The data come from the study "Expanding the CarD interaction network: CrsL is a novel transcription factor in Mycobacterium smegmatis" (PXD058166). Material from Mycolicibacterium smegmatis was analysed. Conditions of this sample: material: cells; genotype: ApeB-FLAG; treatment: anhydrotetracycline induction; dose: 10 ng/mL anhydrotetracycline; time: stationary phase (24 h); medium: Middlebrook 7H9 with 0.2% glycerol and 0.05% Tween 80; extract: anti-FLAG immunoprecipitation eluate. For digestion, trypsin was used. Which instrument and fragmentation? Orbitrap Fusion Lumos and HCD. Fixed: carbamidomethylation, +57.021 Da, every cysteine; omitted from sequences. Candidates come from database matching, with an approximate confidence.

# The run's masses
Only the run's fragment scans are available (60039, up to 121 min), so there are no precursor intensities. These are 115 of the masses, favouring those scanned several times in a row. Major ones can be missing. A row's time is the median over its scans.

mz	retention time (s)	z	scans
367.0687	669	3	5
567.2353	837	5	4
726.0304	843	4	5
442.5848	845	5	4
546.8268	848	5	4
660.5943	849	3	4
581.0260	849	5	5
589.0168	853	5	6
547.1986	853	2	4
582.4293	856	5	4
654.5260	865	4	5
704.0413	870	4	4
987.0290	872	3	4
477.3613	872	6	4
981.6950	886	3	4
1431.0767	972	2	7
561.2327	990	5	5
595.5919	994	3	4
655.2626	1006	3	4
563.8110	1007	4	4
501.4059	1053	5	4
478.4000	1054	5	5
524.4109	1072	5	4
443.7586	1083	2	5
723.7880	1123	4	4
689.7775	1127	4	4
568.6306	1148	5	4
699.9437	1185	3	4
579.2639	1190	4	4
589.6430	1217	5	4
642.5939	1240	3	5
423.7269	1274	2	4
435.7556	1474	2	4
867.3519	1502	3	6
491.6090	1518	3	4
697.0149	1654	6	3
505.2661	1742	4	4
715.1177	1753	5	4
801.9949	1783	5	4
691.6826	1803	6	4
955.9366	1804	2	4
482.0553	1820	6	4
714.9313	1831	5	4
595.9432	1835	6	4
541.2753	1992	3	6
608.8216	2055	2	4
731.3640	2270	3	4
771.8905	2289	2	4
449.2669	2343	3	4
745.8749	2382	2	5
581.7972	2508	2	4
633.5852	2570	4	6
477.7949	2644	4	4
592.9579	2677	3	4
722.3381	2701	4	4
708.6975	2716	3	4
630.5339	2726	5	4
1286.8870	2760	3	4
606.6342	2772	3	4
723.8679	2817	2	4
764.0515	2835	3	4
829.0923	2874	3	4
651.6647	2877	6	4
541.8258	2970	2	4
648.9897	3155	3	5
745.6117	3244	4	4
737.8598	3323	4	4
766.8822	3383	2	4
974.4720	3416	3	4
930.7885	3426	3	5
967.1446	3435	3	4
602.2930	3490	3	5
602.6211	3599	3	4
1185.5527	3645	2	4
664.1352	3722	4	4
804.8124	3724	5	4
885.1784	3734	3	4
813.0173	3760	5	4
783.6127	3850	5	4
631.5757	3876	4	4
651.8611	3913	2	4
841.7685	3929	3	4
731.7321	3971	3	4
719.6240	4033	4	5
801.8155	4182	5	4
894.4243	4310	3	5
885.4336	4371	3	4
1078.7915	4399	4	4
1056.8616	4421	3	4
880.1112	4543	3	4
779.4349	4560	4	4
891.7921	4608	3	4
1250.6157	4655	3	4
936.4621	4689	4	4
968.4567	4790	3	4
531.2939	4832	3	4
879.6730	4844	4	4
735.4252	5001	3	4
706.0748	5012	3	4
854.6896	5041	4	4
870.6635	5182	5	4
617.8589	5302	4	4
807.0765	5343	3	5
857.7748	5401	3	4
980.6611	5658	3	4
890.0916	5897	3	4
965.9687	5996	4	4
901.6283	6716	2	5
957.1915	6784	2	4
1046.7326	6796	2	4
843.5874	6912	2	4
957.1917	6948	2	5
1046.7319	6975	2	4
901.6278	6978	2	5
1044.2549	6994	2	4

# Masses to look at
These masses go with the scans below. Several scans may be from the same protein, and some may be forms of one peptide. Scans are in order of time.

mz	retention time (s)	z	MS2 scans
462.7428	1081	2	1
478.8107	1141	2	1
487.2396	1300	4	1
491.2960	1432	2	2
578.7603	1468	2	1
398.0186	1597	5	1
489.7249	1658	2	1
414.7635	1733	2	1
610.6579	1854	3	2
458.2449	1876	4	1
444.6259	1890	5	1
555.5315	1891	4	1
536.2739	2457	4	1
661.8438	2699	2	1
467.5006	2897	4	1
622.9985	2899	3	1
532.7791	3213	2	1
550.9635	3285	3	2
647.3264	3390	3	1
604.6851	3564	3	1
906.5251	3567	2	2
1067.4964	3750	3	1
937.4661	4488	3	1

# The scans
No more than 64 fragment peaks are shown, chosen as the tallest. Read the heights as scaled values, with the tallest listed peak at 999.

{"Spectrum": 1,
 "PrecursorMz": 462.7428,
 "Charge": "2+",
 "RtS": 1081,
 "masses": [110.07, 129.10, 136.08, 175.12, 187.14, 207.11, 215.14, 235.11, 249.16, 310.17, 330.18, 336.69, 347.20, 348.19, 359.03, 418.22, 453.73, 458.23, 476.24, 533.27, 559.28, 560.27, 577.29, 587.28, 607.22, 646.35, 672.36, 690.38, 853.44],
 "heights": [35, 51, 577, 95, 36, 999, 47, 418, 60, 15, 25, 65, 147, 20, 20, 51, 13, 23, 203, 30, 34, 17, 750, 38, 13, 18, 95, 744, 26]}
Ion assignments: 175.12 y1 +R, 347.20 y3 +TA, 476.24 y4 +E, 577.29 y5 +T, 690.38 y6 +L, 853.44 y7 +Y, 235.11 b2 +AY, 348.19 b3 +L, 458.23 y4-18, 559.28 y5-18, 672.36 y6-18, 336.69 y6-18^2+, 418.22 y7-18^2+, 330.18 b3-18, 560.27 b5-18, 207.11 a2, 453.73 prec-18^2+, 187.14 int(LT-28), 215.14 int(LT), 136.08 Y immonium
Proposed sequence: AYLTETAR
Conf.: 0.99

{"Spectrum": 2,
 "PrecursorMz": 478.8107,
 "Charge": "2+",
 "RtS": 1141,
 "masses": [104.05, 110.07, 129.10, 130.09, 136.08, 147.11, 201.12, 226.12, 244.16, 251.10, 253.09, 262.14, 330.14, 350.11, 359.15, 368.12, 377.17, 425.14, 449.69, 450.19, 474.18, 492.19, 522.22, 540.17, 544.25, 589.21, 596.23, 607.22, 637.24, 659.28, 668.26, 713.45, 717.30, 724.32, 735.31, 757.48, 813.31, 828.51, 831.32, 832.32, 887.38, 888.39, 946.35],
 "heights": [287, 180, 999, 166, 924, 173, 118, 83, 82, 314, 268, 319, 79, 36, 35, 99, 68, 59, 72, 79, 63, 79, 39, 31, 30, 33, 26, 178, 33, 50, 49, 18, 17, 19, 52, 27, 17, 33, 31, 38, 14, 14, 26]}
Ion assignments: 147.11 y1 +K, 244.16 y2 +P, 757.48 y7, 828.51 y8 +A, 713.45 b7, 129.10 y1-18, 130.09 y1-17
Proposed sequence: KATISVLPK
Conf.: 0.90

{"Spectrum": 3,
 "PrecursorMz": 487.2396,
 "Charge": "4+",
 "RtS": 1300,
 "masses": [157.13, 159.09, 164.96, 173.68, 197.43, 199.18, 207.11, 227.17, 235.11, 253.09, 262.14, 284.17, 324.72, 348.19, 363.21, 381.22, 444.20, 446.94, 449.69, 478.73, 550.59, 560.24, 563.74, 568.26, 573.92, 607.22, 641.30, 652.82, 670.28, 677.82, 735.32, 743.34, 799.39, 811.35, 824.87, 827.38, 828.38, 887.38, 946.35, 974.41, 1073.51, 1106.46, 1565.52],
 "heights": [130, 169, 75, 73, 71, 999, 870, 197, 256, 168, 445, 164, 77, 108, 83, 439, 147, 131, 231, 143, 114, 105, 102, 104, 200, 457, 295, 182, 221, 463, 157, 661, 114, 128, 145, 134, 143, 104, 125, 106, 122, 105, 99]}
Ion assignments: 284.17 y2 +HK, 381.22 y3 +P, 1073.51 y9, 677.82 y12^2+ +GSH, 743.34 y13^2+ +M, 824.87 y14^2+ +Y, 573.92 y15^3+ +A, 227.17 b2 +LL, 363.21 y3-18, 199.18 a2, 348.19 int(LAY)
Proposed sequence: LLAYMGSHGYTHAYPHK
Conf.: 0.90

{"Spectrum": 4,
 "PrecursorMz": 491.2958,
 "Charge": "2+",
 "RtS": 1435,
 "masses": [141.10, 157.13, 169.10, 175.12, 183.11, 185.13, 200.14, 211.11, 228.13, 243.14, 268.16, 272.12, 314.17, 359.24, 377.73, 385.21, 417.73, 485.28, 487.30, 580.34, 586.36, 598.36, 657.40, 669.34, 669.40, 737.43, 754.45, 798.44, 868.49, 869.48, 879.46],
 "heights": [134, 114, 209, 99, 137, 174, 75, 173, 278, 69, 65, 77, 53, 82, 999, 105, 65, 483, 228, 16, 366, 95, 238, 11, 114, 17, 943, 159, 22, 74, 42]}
Ion assignments: 175.12 y1 +R, 359.24 y3 +AI, 487.30 y4 +Q, 586.36 y5 +V, 657.40 y6 +A, 754.45 y7 +P, 377.73 y7^2+, 868.49 y8 +N, 228.13 b2 +IN, 737.43 y7-17, 211.11 b2-17, 200.14 a2, 141.10 int(PA-28), 157.13 int(AI-28), 169.10 int(PA), 185.13 int(AI), 268.16 int(PAV), 580.34 int(PAVQAI)
Proposed sequence: INPAVQAIR
Conf.: 0.99

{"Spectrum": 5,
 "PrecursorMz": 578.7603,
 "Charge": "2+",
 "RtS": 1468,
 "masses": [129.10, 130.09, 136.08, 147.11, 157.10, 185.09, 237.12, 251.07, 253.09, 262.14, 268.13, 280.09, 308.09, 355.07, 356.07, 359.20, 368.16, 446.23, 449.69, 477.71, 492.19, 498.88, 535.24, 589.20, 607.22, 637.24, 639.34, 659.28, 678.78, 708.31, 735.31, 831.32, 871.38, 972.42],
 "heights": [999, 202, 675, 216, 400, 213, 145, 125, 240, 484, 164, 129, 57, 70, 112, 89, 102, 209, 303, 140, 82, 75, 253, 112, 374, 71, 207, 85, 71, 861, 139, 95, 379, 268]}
Ion assignments: 359.20 y3 +SPR, 446.23 y4 +S, 708.31 y6 +MM, 871.38 y7 +Y, 972.42 y8 +T, 535.24 y9^2+ +P, 185.09 b2 +SP, 477.71 y8-18^2+, 268.13 b3-18, 157.10 a2, 136.08 Y immonium
Proposed sequence: SPTYMMSSPR
Conf.: 0.99

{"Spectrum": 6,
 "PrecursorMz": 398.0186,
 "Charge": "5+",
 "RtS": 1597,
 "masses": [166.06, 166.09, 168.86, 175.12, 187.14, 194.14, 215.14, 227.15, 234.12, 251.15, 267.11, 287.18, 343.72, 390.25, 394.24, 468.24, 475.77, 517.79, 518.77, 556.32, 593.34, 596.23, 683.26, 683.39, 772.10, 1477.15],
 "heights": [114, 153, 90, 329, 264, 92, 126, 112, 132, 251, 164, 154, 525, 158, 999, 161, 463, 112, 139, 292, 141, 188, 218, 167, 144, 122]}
Ion assignments: 175.12 y1 +R, 287.18 y4^2+ +LER, 343.72 y5^2+ +L, 394.24 y6^2+ +T, 475.77 y7^2+ +Y, 251.15 b2 +IH, 468.24 b8^2+, 518.77 b9^2+ +T, 556.32 y4-17, 187.14 int(LT-28), 215.14 int(LT), 267.11 int(HE)
Proposed sequence: IHEKCPGLTYTLLERR
Conf.: 0.90

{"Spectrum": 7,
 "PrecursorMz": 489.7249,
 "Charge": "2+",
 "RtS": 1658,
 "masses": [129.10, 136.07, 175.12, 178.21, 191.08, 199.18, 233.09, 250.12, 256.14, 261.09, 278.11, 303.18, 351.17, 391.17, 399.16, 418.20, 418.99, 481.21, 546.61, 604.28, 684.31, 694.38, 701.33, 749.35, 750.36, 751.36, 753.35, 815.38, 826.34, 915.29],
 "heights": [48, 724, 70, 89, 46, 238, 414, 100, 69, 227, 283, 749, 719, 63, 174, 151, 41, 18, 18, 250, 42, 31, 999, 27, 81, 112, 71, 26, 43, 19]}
Ion assignments: 175.12 y1 +R, 303.18 y2 +Q, 418.20 y3 +D, 604.28 y4 +W, 701.33 y5 +P, 351.17 y5^2+, 815.38 y6 +N, 278.11 b2 +YN, 684.31 y5-17, 261.09 b2-17, 250.12 a2, 481.21 prec-17^2+, 399.16 int(PWD), 136.07 Y immonium
Proposed sequence: YNPWDQR
Conf.: 0.99

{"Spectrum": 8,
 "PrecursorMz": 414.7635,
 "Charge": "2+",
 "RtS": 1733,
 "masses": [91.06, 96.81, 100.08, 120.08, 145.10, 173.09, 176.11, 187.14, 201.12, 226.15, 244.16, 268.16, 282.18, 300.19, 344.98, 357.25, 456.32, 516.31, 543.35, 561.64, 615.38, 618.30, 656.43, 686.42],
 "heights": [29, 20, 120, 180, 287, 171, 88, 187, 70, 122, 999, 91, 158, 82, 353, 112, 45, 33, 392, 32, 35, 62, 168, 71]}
Ion assignments: 244.16 y2 +PK, 357.25 y3 +L, 456.32 y4 +V, 543.35 y5 +S, 656.43 y6 +I, 173.09 b2 +AT, 226.15 y2-18, 268.16 b3-18, 145.10 a2, 201.12 int(IS), 282.18 int(ISV-18), 300.19 int(ISV)
Proposed sequence: ATISVLPK
Conf.: 0.99

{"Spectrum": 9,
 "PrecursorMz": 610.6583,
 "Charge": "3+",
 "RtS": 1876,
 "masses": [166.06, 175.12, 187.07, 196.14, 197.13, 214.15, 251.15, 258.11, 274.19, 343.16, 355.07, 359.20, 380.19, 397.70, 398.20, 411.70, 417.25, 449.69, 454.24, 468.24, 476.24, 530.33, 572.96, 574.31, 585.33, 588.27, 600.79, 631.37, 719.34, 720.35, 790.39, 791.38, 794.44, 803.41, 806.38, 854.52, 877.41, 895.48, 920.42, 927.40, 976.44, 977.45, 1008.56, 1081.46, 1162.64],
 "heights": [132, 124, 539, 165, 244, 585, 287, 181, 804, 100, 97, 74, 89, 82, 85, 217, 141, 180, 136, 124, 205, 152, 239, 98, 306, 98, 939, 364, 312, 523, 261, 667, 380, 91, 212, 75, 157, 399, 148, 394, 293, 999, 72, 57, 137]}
Relative to scan 6, this peptide measures about 156.10 Da lighter. The peaks in common include that scan's b2, b8^2+ and y1.
Ion assignments: 175.12 y1 +R, 417.25 y3 +LE, 530.33 y4 +L, 631.37 y5 +T, 794.44 y6 +Y, 895.48 y7 +T, 1008.56 y8 +L, 1162.64 y10 +PG, 572.96 y14^3+, 251.15 b2 +IH, 380.19 b3 +E, 411.70 b7^2+, 468.24 b8^2+ +L
Proposed sequence: IHEKCPGLTYTLLER
Conf.: 0.99

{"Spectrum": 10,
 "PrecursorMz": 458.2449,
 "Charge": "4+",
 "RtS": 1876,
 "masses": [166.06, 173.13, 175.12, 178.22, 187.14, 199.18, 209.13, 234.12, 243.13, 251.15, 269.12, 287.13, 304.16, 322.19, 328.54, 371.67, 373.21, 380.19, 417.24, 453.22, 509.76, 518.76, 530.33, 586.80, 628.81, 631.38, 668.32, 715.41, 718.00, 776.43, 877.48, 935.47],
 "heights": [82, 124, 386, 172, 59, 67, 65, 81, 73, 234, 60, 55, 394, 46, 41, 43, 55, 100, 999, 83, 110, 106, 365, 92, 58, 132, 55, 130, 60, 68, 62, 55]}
The same neutral mass as scan 9, in a different charge state and at about the same time. The peaks in common include scan 9's b2, b3, y1, y3, y4 and y5.
Ion assignments: 175.12 y1 +R, 304.16 y2 +E, 417.24 y3 +L, 209.13 y3^2+, 530.33 y4 +L, 631.38 y5 +T, 251.15 b2 +IH, 380.19 b3 +E, 668.32 b5 +KC, 935.47 b8 +PGL, 518.76 b9^2+ +T, 287.13 y2-17, 776.43 y6-18, 877.48 y7-18, 509.76 b9-18^2+, 243.13 int(LE)
Proposed sequence: IHEKCPGLTYTLLER
Conf.: 0.99

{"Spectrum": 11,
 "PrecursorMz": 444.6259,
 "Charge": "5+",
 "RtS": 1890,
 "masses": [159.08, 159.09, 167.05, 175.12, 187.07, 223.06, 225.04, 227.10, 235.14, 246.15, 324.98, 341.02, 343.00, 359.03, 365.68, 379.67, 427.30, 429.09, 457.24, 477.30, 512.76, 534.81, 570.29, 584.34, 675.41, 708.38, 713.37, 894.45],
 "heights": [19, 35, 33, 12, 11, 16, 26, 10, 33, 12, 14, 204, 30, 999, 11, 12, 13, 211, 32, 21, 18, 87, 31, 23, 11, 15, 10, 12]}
Ion assignments: 175.12 y1 +R, 713.37 y6, 457.24 y8^2+ +SL, 570.29 y10^2+ +PE, 187.07 b2 +GE, 894.45 b8, 512.76 y9-18^2+, 365.68 b7-17^2+, 159.08 a2, 159.09 W immonium
Proposed sequence: GEVVHPQFWPESLDHTGKR
Conf.: 0.90

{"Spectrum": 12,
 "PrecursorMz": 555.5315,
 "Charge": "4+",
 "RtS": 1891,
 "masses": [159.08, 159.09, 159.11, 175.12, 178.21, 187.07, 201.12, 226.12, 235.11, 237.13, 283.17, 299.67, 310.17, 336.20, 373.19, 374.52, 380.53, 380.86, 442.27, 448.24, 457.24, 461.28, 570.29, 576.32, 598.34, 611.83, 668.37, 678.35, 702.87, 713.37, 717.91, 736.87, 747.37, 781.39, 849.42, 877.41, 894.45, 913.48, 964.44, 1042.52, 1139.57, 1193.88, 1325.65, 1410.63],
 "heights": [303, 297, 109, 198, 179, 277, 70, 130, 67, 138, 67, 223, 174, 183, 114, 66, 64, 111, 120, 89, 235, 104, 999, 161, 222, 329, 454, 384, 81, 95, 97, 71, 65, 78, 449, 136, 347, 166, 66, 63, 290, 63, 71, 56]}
The same neutral mass as scan 11, in a different charge state and at about the same time. Shared peaks include scan 11's b2, b8, y1, y6, y8^2+ and y10^2+.
Ion assignments: 175.12 y1 +R, 461.28 y4 +TGK, 598.34 y5 +H, 299.67 y5^2+, 713.37 y6 +D, 913.48 y8 +SL, 457.24 y8^2+, 1042.52 y9 +E, 1139.57 y10 +P, 570.29 y10^2+, 380.53 y10^3+, 1325.65 y11 +W, 736.87 y12^2+ +F, 849.42 y14^2+ +PQ, 678.35 y17^3+ +VVH, 187.07 b2 +GE, 747.37 b7, 894.45 b8 +F, 448.24 y8-18^2+, 877.41 b8-17, 159.08 a2, 201.12 int(SL), 226.12 int(PQ), 237.13 int(VH), 336.20 int(VVH), 373.19 int(PQF), 159.09 W immonium
Proposed sequence: GEVVHPQFWPESLDHTGKR
Conf.: 0.99

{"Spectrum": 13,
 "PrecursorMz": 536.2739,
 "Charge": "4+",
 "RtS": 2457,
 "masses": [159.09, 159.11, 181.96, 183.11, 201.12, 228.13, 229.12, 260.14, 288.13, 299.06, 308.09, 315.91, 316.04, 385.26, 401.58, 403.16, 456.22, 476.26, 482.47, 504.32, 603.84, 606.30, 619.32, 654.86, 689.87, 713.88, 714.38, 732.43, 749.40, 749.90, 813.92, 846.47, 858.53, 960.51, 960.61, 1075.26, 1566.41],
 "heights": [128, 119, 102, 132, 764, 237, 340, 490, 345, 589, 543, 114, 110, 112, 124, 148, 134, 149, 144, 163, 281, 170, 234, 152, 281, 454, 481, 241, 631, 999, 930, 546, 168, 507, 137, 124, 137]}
Ion assignments: 385.26 y3 +LPR, 603.84 y10^2+, 713.88 y12^2+ +GY, 476.26 y12^3+, 749.40 y13^2+ +A, 813.92 y14^2+ +E, 288.13 b2 +TW, 403.16 b3 +D, 260.14 a2, 159.09 W immonium, 714.38 y12^2+ M+1, 749.90 y13^2+ M+1
Proposed sequence: TWDLEAGYIQRSEHALPR
Conf.: 0.90

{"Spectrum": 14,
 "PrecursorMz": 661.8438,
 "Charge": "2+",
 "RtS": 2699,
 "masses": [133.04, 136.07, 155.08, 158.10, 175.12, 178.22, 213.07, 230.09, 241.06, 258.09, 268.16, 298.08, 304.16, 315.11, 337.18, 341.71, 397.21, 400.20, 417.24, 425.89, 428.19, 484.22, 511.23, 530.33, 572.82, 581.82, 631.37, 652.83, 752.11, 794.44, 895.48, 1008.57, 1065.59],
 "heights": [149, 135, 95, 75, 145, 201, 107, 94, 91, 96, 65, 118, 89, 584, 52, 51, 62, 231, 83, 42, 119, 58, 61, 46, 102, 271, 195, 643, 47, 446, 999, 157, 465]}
Relative to scan 10, the neutral mass is about 507.28 Da lighter. Recurring here: that scan's y1, y2, y3, y4 and y5. Moved by the same mass: scan 10's b8 to 428.19 (b4 here).
Ion assignments: 175.12 y1 +R, 304.16 y2 +E, 417.24 y3 +L, 530.33 y4 +L, 631.37 y5 +T, 794.44 y6 +Y, 895.48 y7 +T, 1008.57 y8 +L, 1065.59 y9 +G, 581.82 y10^2+ +P, 258.09 b2 +CP, 315.11 b3 +G, 428.19 b4 +L, 572.82 y10-18^2+, 511.23 b5-18, 133.04 a1, 230.09 a2, 400.20 a4, 652.83 prec-18^2+, 155.08 int(PG), 268.16 int(PGL), 136.07 Y immonium
Proposed sequence: CPGLTYTLLER
Conf.: 0.99

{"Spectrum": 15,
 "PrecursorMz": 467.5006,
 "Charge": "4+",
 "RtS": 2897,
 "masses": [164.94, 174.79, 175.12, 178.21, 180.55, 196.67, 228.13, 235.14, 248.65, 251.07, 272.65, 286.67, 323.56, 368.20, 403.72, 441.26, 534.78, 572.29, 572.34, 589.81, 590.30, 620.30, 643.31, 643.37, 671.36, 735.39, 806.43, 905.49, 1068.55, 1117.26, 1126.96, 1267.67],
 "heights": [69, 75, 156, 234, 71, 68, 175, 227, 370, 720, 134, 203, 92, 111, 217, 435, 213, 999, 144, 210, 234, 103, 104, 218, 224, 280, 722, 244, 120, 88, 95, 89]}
Ion assignments: 175.12 y1 +R, 286.67 y4^2+ +HLF, 735.39 y5 +Y, 368.20 y5^2+, 806.43 y6 +A, 403.72 y6^2+, 905.49 y7 +V, 1068.55 y8 +Y, 534.78 y8^2+, 441.26 b4, 572.29 b5 +M, 671.36 b6 +V, 590.30 y9-17^2+, 643.37 a6, 228.13 int(VQ)
Proposed sequence: VRNAMVQYVAYHLFR
Conf.: 0.99

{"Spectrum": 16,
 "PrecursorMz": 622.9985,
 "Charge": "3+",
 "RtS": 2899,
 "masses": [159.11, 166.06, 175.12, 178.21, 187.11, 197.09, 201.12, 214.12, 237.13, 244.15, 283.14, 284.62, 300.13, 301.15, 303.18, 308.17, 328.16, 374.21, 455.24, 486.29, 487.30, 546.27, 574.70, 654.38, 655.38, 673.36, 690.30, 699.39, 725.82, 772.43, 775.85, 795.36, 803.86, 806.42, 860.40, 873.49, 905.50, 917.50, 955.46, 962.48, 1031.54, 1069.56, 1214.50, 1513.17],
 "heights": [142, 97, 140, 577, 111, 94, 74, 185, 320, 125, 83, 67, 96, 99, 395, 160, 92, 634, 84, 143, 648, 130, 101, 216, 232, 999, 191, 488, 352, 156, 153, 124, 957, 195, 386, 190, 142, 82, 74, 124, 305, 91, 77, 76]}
The same neutral mass as scan 15, in a different charge state and at about the same time. The peaks in common include scan 15's y1, y6 and y7.
Ion assignments: 175.12 y1 +R, 806.42 y6, 905.50 y7 +V, 962.48 b8
Proposed sequence: VRNAMVQYVAYHLFR
Conf.: 0.60
Probable second peptide in the scan: VHAFSNDALGDHDAVGLVGELAAGR (4+, m/z 623.56): 237.13 b2, 303.18 y3, 308.17 b3, 374.21 y4, 455.24 b4, 487.30 y5, 673.36 y7, 772.43 y8

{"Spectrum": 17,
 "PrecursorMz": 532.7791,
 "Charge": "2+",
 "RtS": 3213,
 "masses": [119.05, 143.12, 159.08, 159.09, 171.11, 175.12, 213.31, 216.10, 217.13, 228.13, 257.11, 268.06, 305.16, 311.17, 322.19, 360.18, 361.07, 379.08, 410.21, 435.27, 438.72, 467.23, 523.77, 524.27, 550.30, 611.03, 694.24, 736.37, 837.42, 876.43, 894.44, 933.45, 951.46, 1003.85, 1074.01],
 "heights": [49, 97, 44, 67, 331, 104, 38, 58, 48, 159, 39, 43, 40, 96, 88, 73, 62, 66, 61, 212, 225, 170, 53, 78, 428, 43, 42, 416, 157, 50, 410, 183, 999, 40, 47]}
Ion assignments: 175.12 y1 +R, 322.19 y2 +F, 435.27 y3 +L, 550.30 y4 +D, 736.37 y5 +W, 837.42 y6 +T, 894.44 y7 +G, 951.46 y8 +G, 171.11 b2 +IG, 228.13 b3 +G, 305.16 y2-17, 360.18 y5-17^2+, 410.21 y6-18^2+, 876.43 y7-18, 438.72 y7-18^2+, 933.45 y8-18, 467.23 y8-18^2+, 311.17 b4-18, 143.12 a2, 523.77 prec-18^2+, 159.08 int(GT), 216.10 int(GGT), 159.09 W immonium
Proposed sequence: IGGTWDLFR
Conf.: 0.99

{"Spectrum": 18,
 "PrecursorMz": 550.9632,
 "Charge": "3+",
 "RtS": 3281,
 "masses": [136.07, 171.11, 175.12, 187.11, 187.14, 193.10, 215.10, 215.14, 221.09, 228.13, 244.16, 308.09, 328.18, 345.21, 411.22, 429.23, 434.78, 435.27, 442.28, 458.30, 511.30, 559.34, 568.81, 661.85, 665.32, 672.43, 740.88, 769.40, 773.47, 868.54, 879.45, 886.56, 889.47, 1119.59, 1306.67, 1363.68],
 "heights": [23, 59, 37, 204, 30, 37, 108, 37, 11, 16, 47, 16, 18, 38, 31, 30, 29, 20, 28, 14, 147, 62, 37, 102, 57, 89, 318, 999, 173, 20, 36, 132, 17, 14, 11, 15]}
Relative to scan 17, this peptide measures about 586.32 Da heavier. Recurring here: that scan's b2, b3 and y1.
Ion assignments: 175.12 y1 +R, 442.28 y4 +PGI, 511.30 y8^2+, 568.81 y9^2+ +D, 661.85 y10^2+ +W, 740.88 y12^2+ +GT, 769.40 y13^2+ +G, 171.11 b2 +IG, 228.13 b3 +G, 1363.68 b12, 1119.59 y9-17, 136.07 Y immonium
Proposed sequence: IGGTWDLFRYPGIR
Conf.: 0.99
Probable second peptide in the scan: DVLTITLTPK (2+, m/z 550.83): 215.10 b2, 244.16 y2, 328.18 b3, 345.21 y3, 429.23 b4, 458.30 y4, 559.34 y5, 672.43 y6, 773.47 y7, 886.56 y8

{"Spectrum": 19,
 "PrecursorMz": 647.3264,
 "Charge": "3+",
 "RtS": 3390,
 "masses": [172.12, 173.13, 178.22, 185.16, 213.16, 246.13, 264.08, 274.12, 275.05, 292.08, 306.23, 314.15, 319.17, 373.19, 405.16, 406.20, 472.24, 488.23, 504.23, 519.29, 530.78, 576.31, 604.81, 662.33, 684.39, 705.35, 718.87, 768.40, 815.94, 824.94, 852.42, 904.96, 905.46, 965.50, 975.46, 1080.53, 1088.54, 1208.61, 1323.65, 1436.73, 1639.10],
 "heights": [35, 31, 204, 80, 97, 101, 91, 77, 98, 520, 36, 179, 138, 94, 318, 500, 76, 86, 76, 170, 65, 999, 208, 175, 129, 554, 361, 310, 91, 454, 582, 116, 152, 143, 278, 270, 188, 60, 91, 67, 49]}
Ion assignments: 319.17 y3 +SGR, 406.20 y4 +S, 519.29 y5 +I, 576.31 y6 +G, 705.35 y7 +E, 852.42 y8 +F, 965.50 y9 +I, 1080.53 y10 +D, 1208.61 y11 +K, 604.81 y11^2+, 1323.65 y12 +D, 662.33 y12^2+, 1436.73 y13 +L, 718.87 y13^2+, 768.40 y14^2+ +V, 824.94 y15^2+ +L, 904.96 y16^2+ +C, 292.08 b2 +MC, 405.16 b3 +L, 504.23 b4 +V, 975.46 b8, 488.23 b8^2+, 1088.54 b9 +I, 815.94 y15-18^2+, 264.08 a2, 185.16 int(LV-28), 213.16 int(LV), 246.13 int(CL-28), 274.12 int(CL), 373.19 int(CLV), 472.24 int(LDKD), 905.46 y16^2+ M+1
Proposed sequence: MCLVLDKDIFEGISSGR
Conf.: 0.99

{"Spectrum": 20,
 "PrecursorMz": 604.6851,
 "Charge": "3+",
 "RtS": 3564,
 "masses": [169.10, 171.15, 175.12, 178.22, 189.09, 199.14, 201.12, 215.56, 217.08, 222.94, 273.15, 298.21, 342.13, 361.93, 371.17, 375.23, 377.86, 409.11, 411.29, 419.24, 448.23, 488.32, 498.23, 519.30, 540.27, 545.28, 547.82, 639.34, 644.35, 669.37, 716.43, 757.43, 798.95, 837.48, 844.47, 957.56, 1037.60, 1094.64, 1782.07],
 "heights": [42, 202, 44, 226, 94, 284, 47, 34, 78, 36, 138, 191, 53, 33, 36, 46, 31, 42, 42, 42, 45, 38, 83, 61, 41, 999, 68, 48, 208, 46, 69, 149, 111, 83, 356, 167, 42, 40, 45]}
Ion assignments: 175.12 y1 +R, 448.23 y4 +AMA, 545.28 y5 +P, 273.15 y5^2+, 644.35 y6 +V, 757.43 y7 +L, 844.47 y8 +S, 199.14 b2 +VV, 298.21 b3 +V, 411.29 b4 +I, 837.48 b10-18, 1037.60 b12-18, 171.15 a2, 169.10 int(PA), 201.12 int(IS), 371.17 int(PAMA)
Proposed sequence: VVVIGSGATAISLVPAMAR
Conf.: 0.99

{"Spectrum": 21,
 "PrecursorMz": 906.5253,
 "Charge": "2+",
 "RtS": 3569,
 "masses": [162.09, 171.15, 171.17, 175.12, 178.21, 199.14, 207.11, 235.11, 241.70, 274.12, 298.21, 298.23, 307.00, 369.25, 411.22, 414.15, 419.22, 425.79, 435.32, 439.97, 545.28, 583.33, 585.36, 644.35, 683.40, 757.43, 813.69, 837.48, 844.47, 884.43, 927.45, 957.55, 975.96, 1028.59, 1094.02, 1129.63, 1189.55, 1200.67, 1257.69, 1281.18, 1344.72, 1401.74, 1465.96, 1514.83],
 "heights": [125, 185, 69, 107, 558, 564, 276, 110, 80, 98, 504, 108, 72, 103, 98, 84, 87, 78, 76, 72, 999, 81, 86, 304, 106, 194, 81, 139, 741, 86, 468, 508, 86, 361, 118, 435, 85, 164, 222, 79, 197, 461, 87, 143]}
Same neutral mass as scan 20, at another charge and at about the same time. The peaks in common include that scan's b2, b3, y1, y5, y6, y7 and y8.
Ion assignments: 175.12 y1 +R, 545.28 y5, 644.35 y6 +V, 757.43 y7 +L, 844.47 y8 +S, 957.55 y9 +I, 1028.59 y10 +A, 1129.63 y11 +T, 1200.67 y12 +A, 1257.69 y13 +G, 1344.72 y14 +S, 1401.74 y15 +G, 1514.83 y16 +I, 199.14 b2 +VV, 298.21 b3 +V, 683.40 b8, 837.48 b10-18, 171.15 a2, 369.25 int(VVIG)
Proposed sequence: VVVIGSGATAISLVPAMAR
Conf.: 0.99

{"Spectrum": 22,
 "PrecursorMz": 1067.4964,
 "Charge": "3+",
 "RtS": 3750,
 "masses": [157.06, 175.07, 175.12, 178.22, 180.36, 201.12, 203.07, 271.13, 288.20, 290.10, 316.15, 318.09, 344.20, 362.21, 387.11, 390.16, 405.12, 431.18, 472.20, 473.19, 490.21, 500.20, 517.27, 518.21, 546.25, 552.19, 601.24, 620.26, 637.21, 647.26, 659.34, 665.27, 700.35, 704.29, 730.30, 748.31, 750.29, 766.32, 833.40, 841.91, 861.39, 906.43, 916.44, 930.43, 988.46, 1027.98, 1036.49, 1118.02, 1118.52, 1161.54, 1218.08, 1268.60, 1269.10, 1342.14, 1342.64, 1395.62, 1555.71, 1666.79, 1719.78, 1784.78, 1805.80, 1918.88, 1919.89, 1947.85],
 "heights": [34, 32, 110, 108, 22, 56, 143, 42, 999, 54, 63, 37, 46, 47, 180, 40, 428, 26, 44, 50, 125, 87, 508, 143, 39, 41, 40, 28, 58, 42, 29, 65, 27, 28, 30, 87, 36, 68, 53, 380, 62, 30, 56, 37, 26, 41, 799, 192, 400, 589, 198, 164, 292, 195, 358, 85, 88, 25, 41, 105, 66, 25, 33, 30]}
Ion assignments: 175.12 y1 +R, 288.20 y2 +I, 517.27 y5 +GGD, 916.44 y9, 700.35 y13^2+, 841.91 y15^2+ +PW, 906.43 y16^2+ +E, 1036.49 y18^2+ +PY, 1118.02 y19^2+ +Y, 1161.54 y20^2+ +S, 1218.08 y21^2+ +L, 1268.60 y22^2+ +T, 1342.14 y23^2+ +F, 203.07 b2 +SD, 290.10 b3 +S, 405.12 b4 +D, 518.21 b5 +I, 665.27 b6 +F, 766.32 b7 +T, 833.40 y15-17^2+, 1027.98 y18-17^2+, 387.11 b4-18, 500.20 b5-18, 647.26 b6-18, 748.31 b7-18, 861.39 b8-18, 175.07 a2, 490.21 a5, 201.12 int(LS), 316.15 int(SDI), 318.09 int(DSD), 344.20 int(IFT-18), 362.21 int(IFT), 390.16 int(PYE), 431.18 int(DSDI), 1118.52 y19^2+ M+1, 1269.10 y22^2+ M+1, 1342.64 y23^2+ M+1
Proposed sequence: SDSDIFTLSYPYEPWTRPENVADGGDIR
Conf.: 0.99

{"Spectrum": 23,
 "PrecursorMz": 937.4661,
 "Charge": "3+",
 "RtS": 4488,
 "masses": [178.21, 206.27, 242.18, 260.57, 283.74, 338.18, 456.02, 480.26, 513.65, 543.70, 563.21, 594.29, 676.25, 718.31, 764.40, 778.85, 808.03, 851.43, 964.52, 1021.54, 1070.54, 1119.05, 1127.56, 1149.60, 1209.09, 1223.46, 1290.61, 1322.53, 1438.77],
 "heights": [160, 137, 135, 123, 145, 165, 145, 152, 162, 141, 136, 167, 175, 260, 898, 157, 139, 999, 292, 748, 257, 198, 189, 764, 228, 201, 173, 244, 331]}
Ion assignments: 338.18 y2 +YR, 480.26 y4 +AA, 594.29 y5 +N, 764.40 y7 +GI, 851.43 y8 +S, 964.52 y9 +I, 1021.54 y10 +G, 1149.60 y12 +GA, 676.25 b7, 1223.46 b12, 1322.53 b13 +V
Proposed sequence: GATESDDPAYTDVLIIGAGISGINAAYR
Conf.: 0.90

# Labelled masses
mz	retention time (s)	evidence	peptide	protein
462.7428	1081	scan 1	AYLTETAR	Flavin-binding monooxygenase (I7FI54)
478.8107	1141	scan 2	KATISVLPK	Flavin-binding monooxygenase (I7FI54)
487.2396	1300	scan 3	LLAYMGSHGYTHAYPHK	Flavin-binding monooxygenase (I7FI54)
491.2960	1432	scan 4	INPAVQAIR	Flavin-binding monooxygenase (I7FI54)
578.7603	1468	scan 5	SPTYMMSSPR	Flavin-binding monooxygenase (I7FI54)
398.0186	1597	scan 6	IHEKCPGLTYTLLERR	Flavin-binding monooxygenase (I7FI54)
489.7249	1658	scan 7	YNPWDQR	Flavin-binding monooxygenase (I7FI54)
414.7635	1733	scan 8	ATISVLPK	Flavin-binding monooxygenase (I7FI54)
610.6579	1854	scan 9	IHEKCPGLTYTLLER	Flavin-binding monooxygenase (I7FI54)
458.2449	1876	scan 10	IHEKCPGLTYTLLER	Flavin-binding monooxygenase (I7FI54)
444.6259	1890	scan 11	GEVVHPQFWPESLDHTGKR	Flavin-binding monooxygenase (I7FI54)
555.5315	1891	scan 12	GEVVHPQFWPESLDHTGKR	Flavin-binding monooxygenase (I7FI54)
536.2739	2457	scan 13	TWDLEAGYIQRSEHALPR	Flavin-binding monooxygenase (I7FI54)
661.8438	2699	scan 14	CPGLTYTLLER	Flavin-binding monooxygenase (I7FI54)
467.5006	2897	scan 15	VRNAMVQYVAYHLFR	Flavin-binding monooxygenase (I7FI54)
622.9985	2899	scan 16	VRNAMVQYVAYHLFR (uncertain)	Flavin-binding monooxygenase (I7FI54), if the peptide is right
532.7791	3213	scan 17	IGGTWDLFR	Flavin-binding monooxygenase (I7FI54)
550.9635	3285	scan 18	IGGTWDLFRYPGIR	Flavin-binding monooxygenase (I7FI54)
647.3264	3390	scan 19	MCLVLDKDIFEGISSGR	Flavin-binding monooxygenase (I7FI54)
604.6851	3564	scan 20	VVVIGSGATAISLVPAMAR	Flavin-binding monooxygenase (I7FI54)
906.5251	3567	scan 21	VVVIGSGATAISLVPAMAR	Flavin-binding monooxygenase (I7FI54)
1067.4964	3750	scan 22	SDSDIFTLSYPYEPWTRPENVADGGDIR	Flavin-binding monooxygenase (I7FI54)
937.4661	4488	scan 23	GATESDDPAYTDVLIIGAGISGINAAYR	Flavin-binding monooxygenase (I7FI54)

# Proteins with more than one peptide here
- Scans 1, 2, 3, 4, 5, 6, 7, 8, 9, 10, 11, 12, 13, 14, 15, 17, 18, 19, 20, 21, 22 and 23: 19 peptides of Flavin-binding monooxygenase (MSMEI_1992, I7FI54). These scans cover residues 2-45, 48-97, 166-203, 214-232, 246-260, 272-280, 292-315, 411-427 and 437-454 of its 519 residues. Scan 16 may belong here too.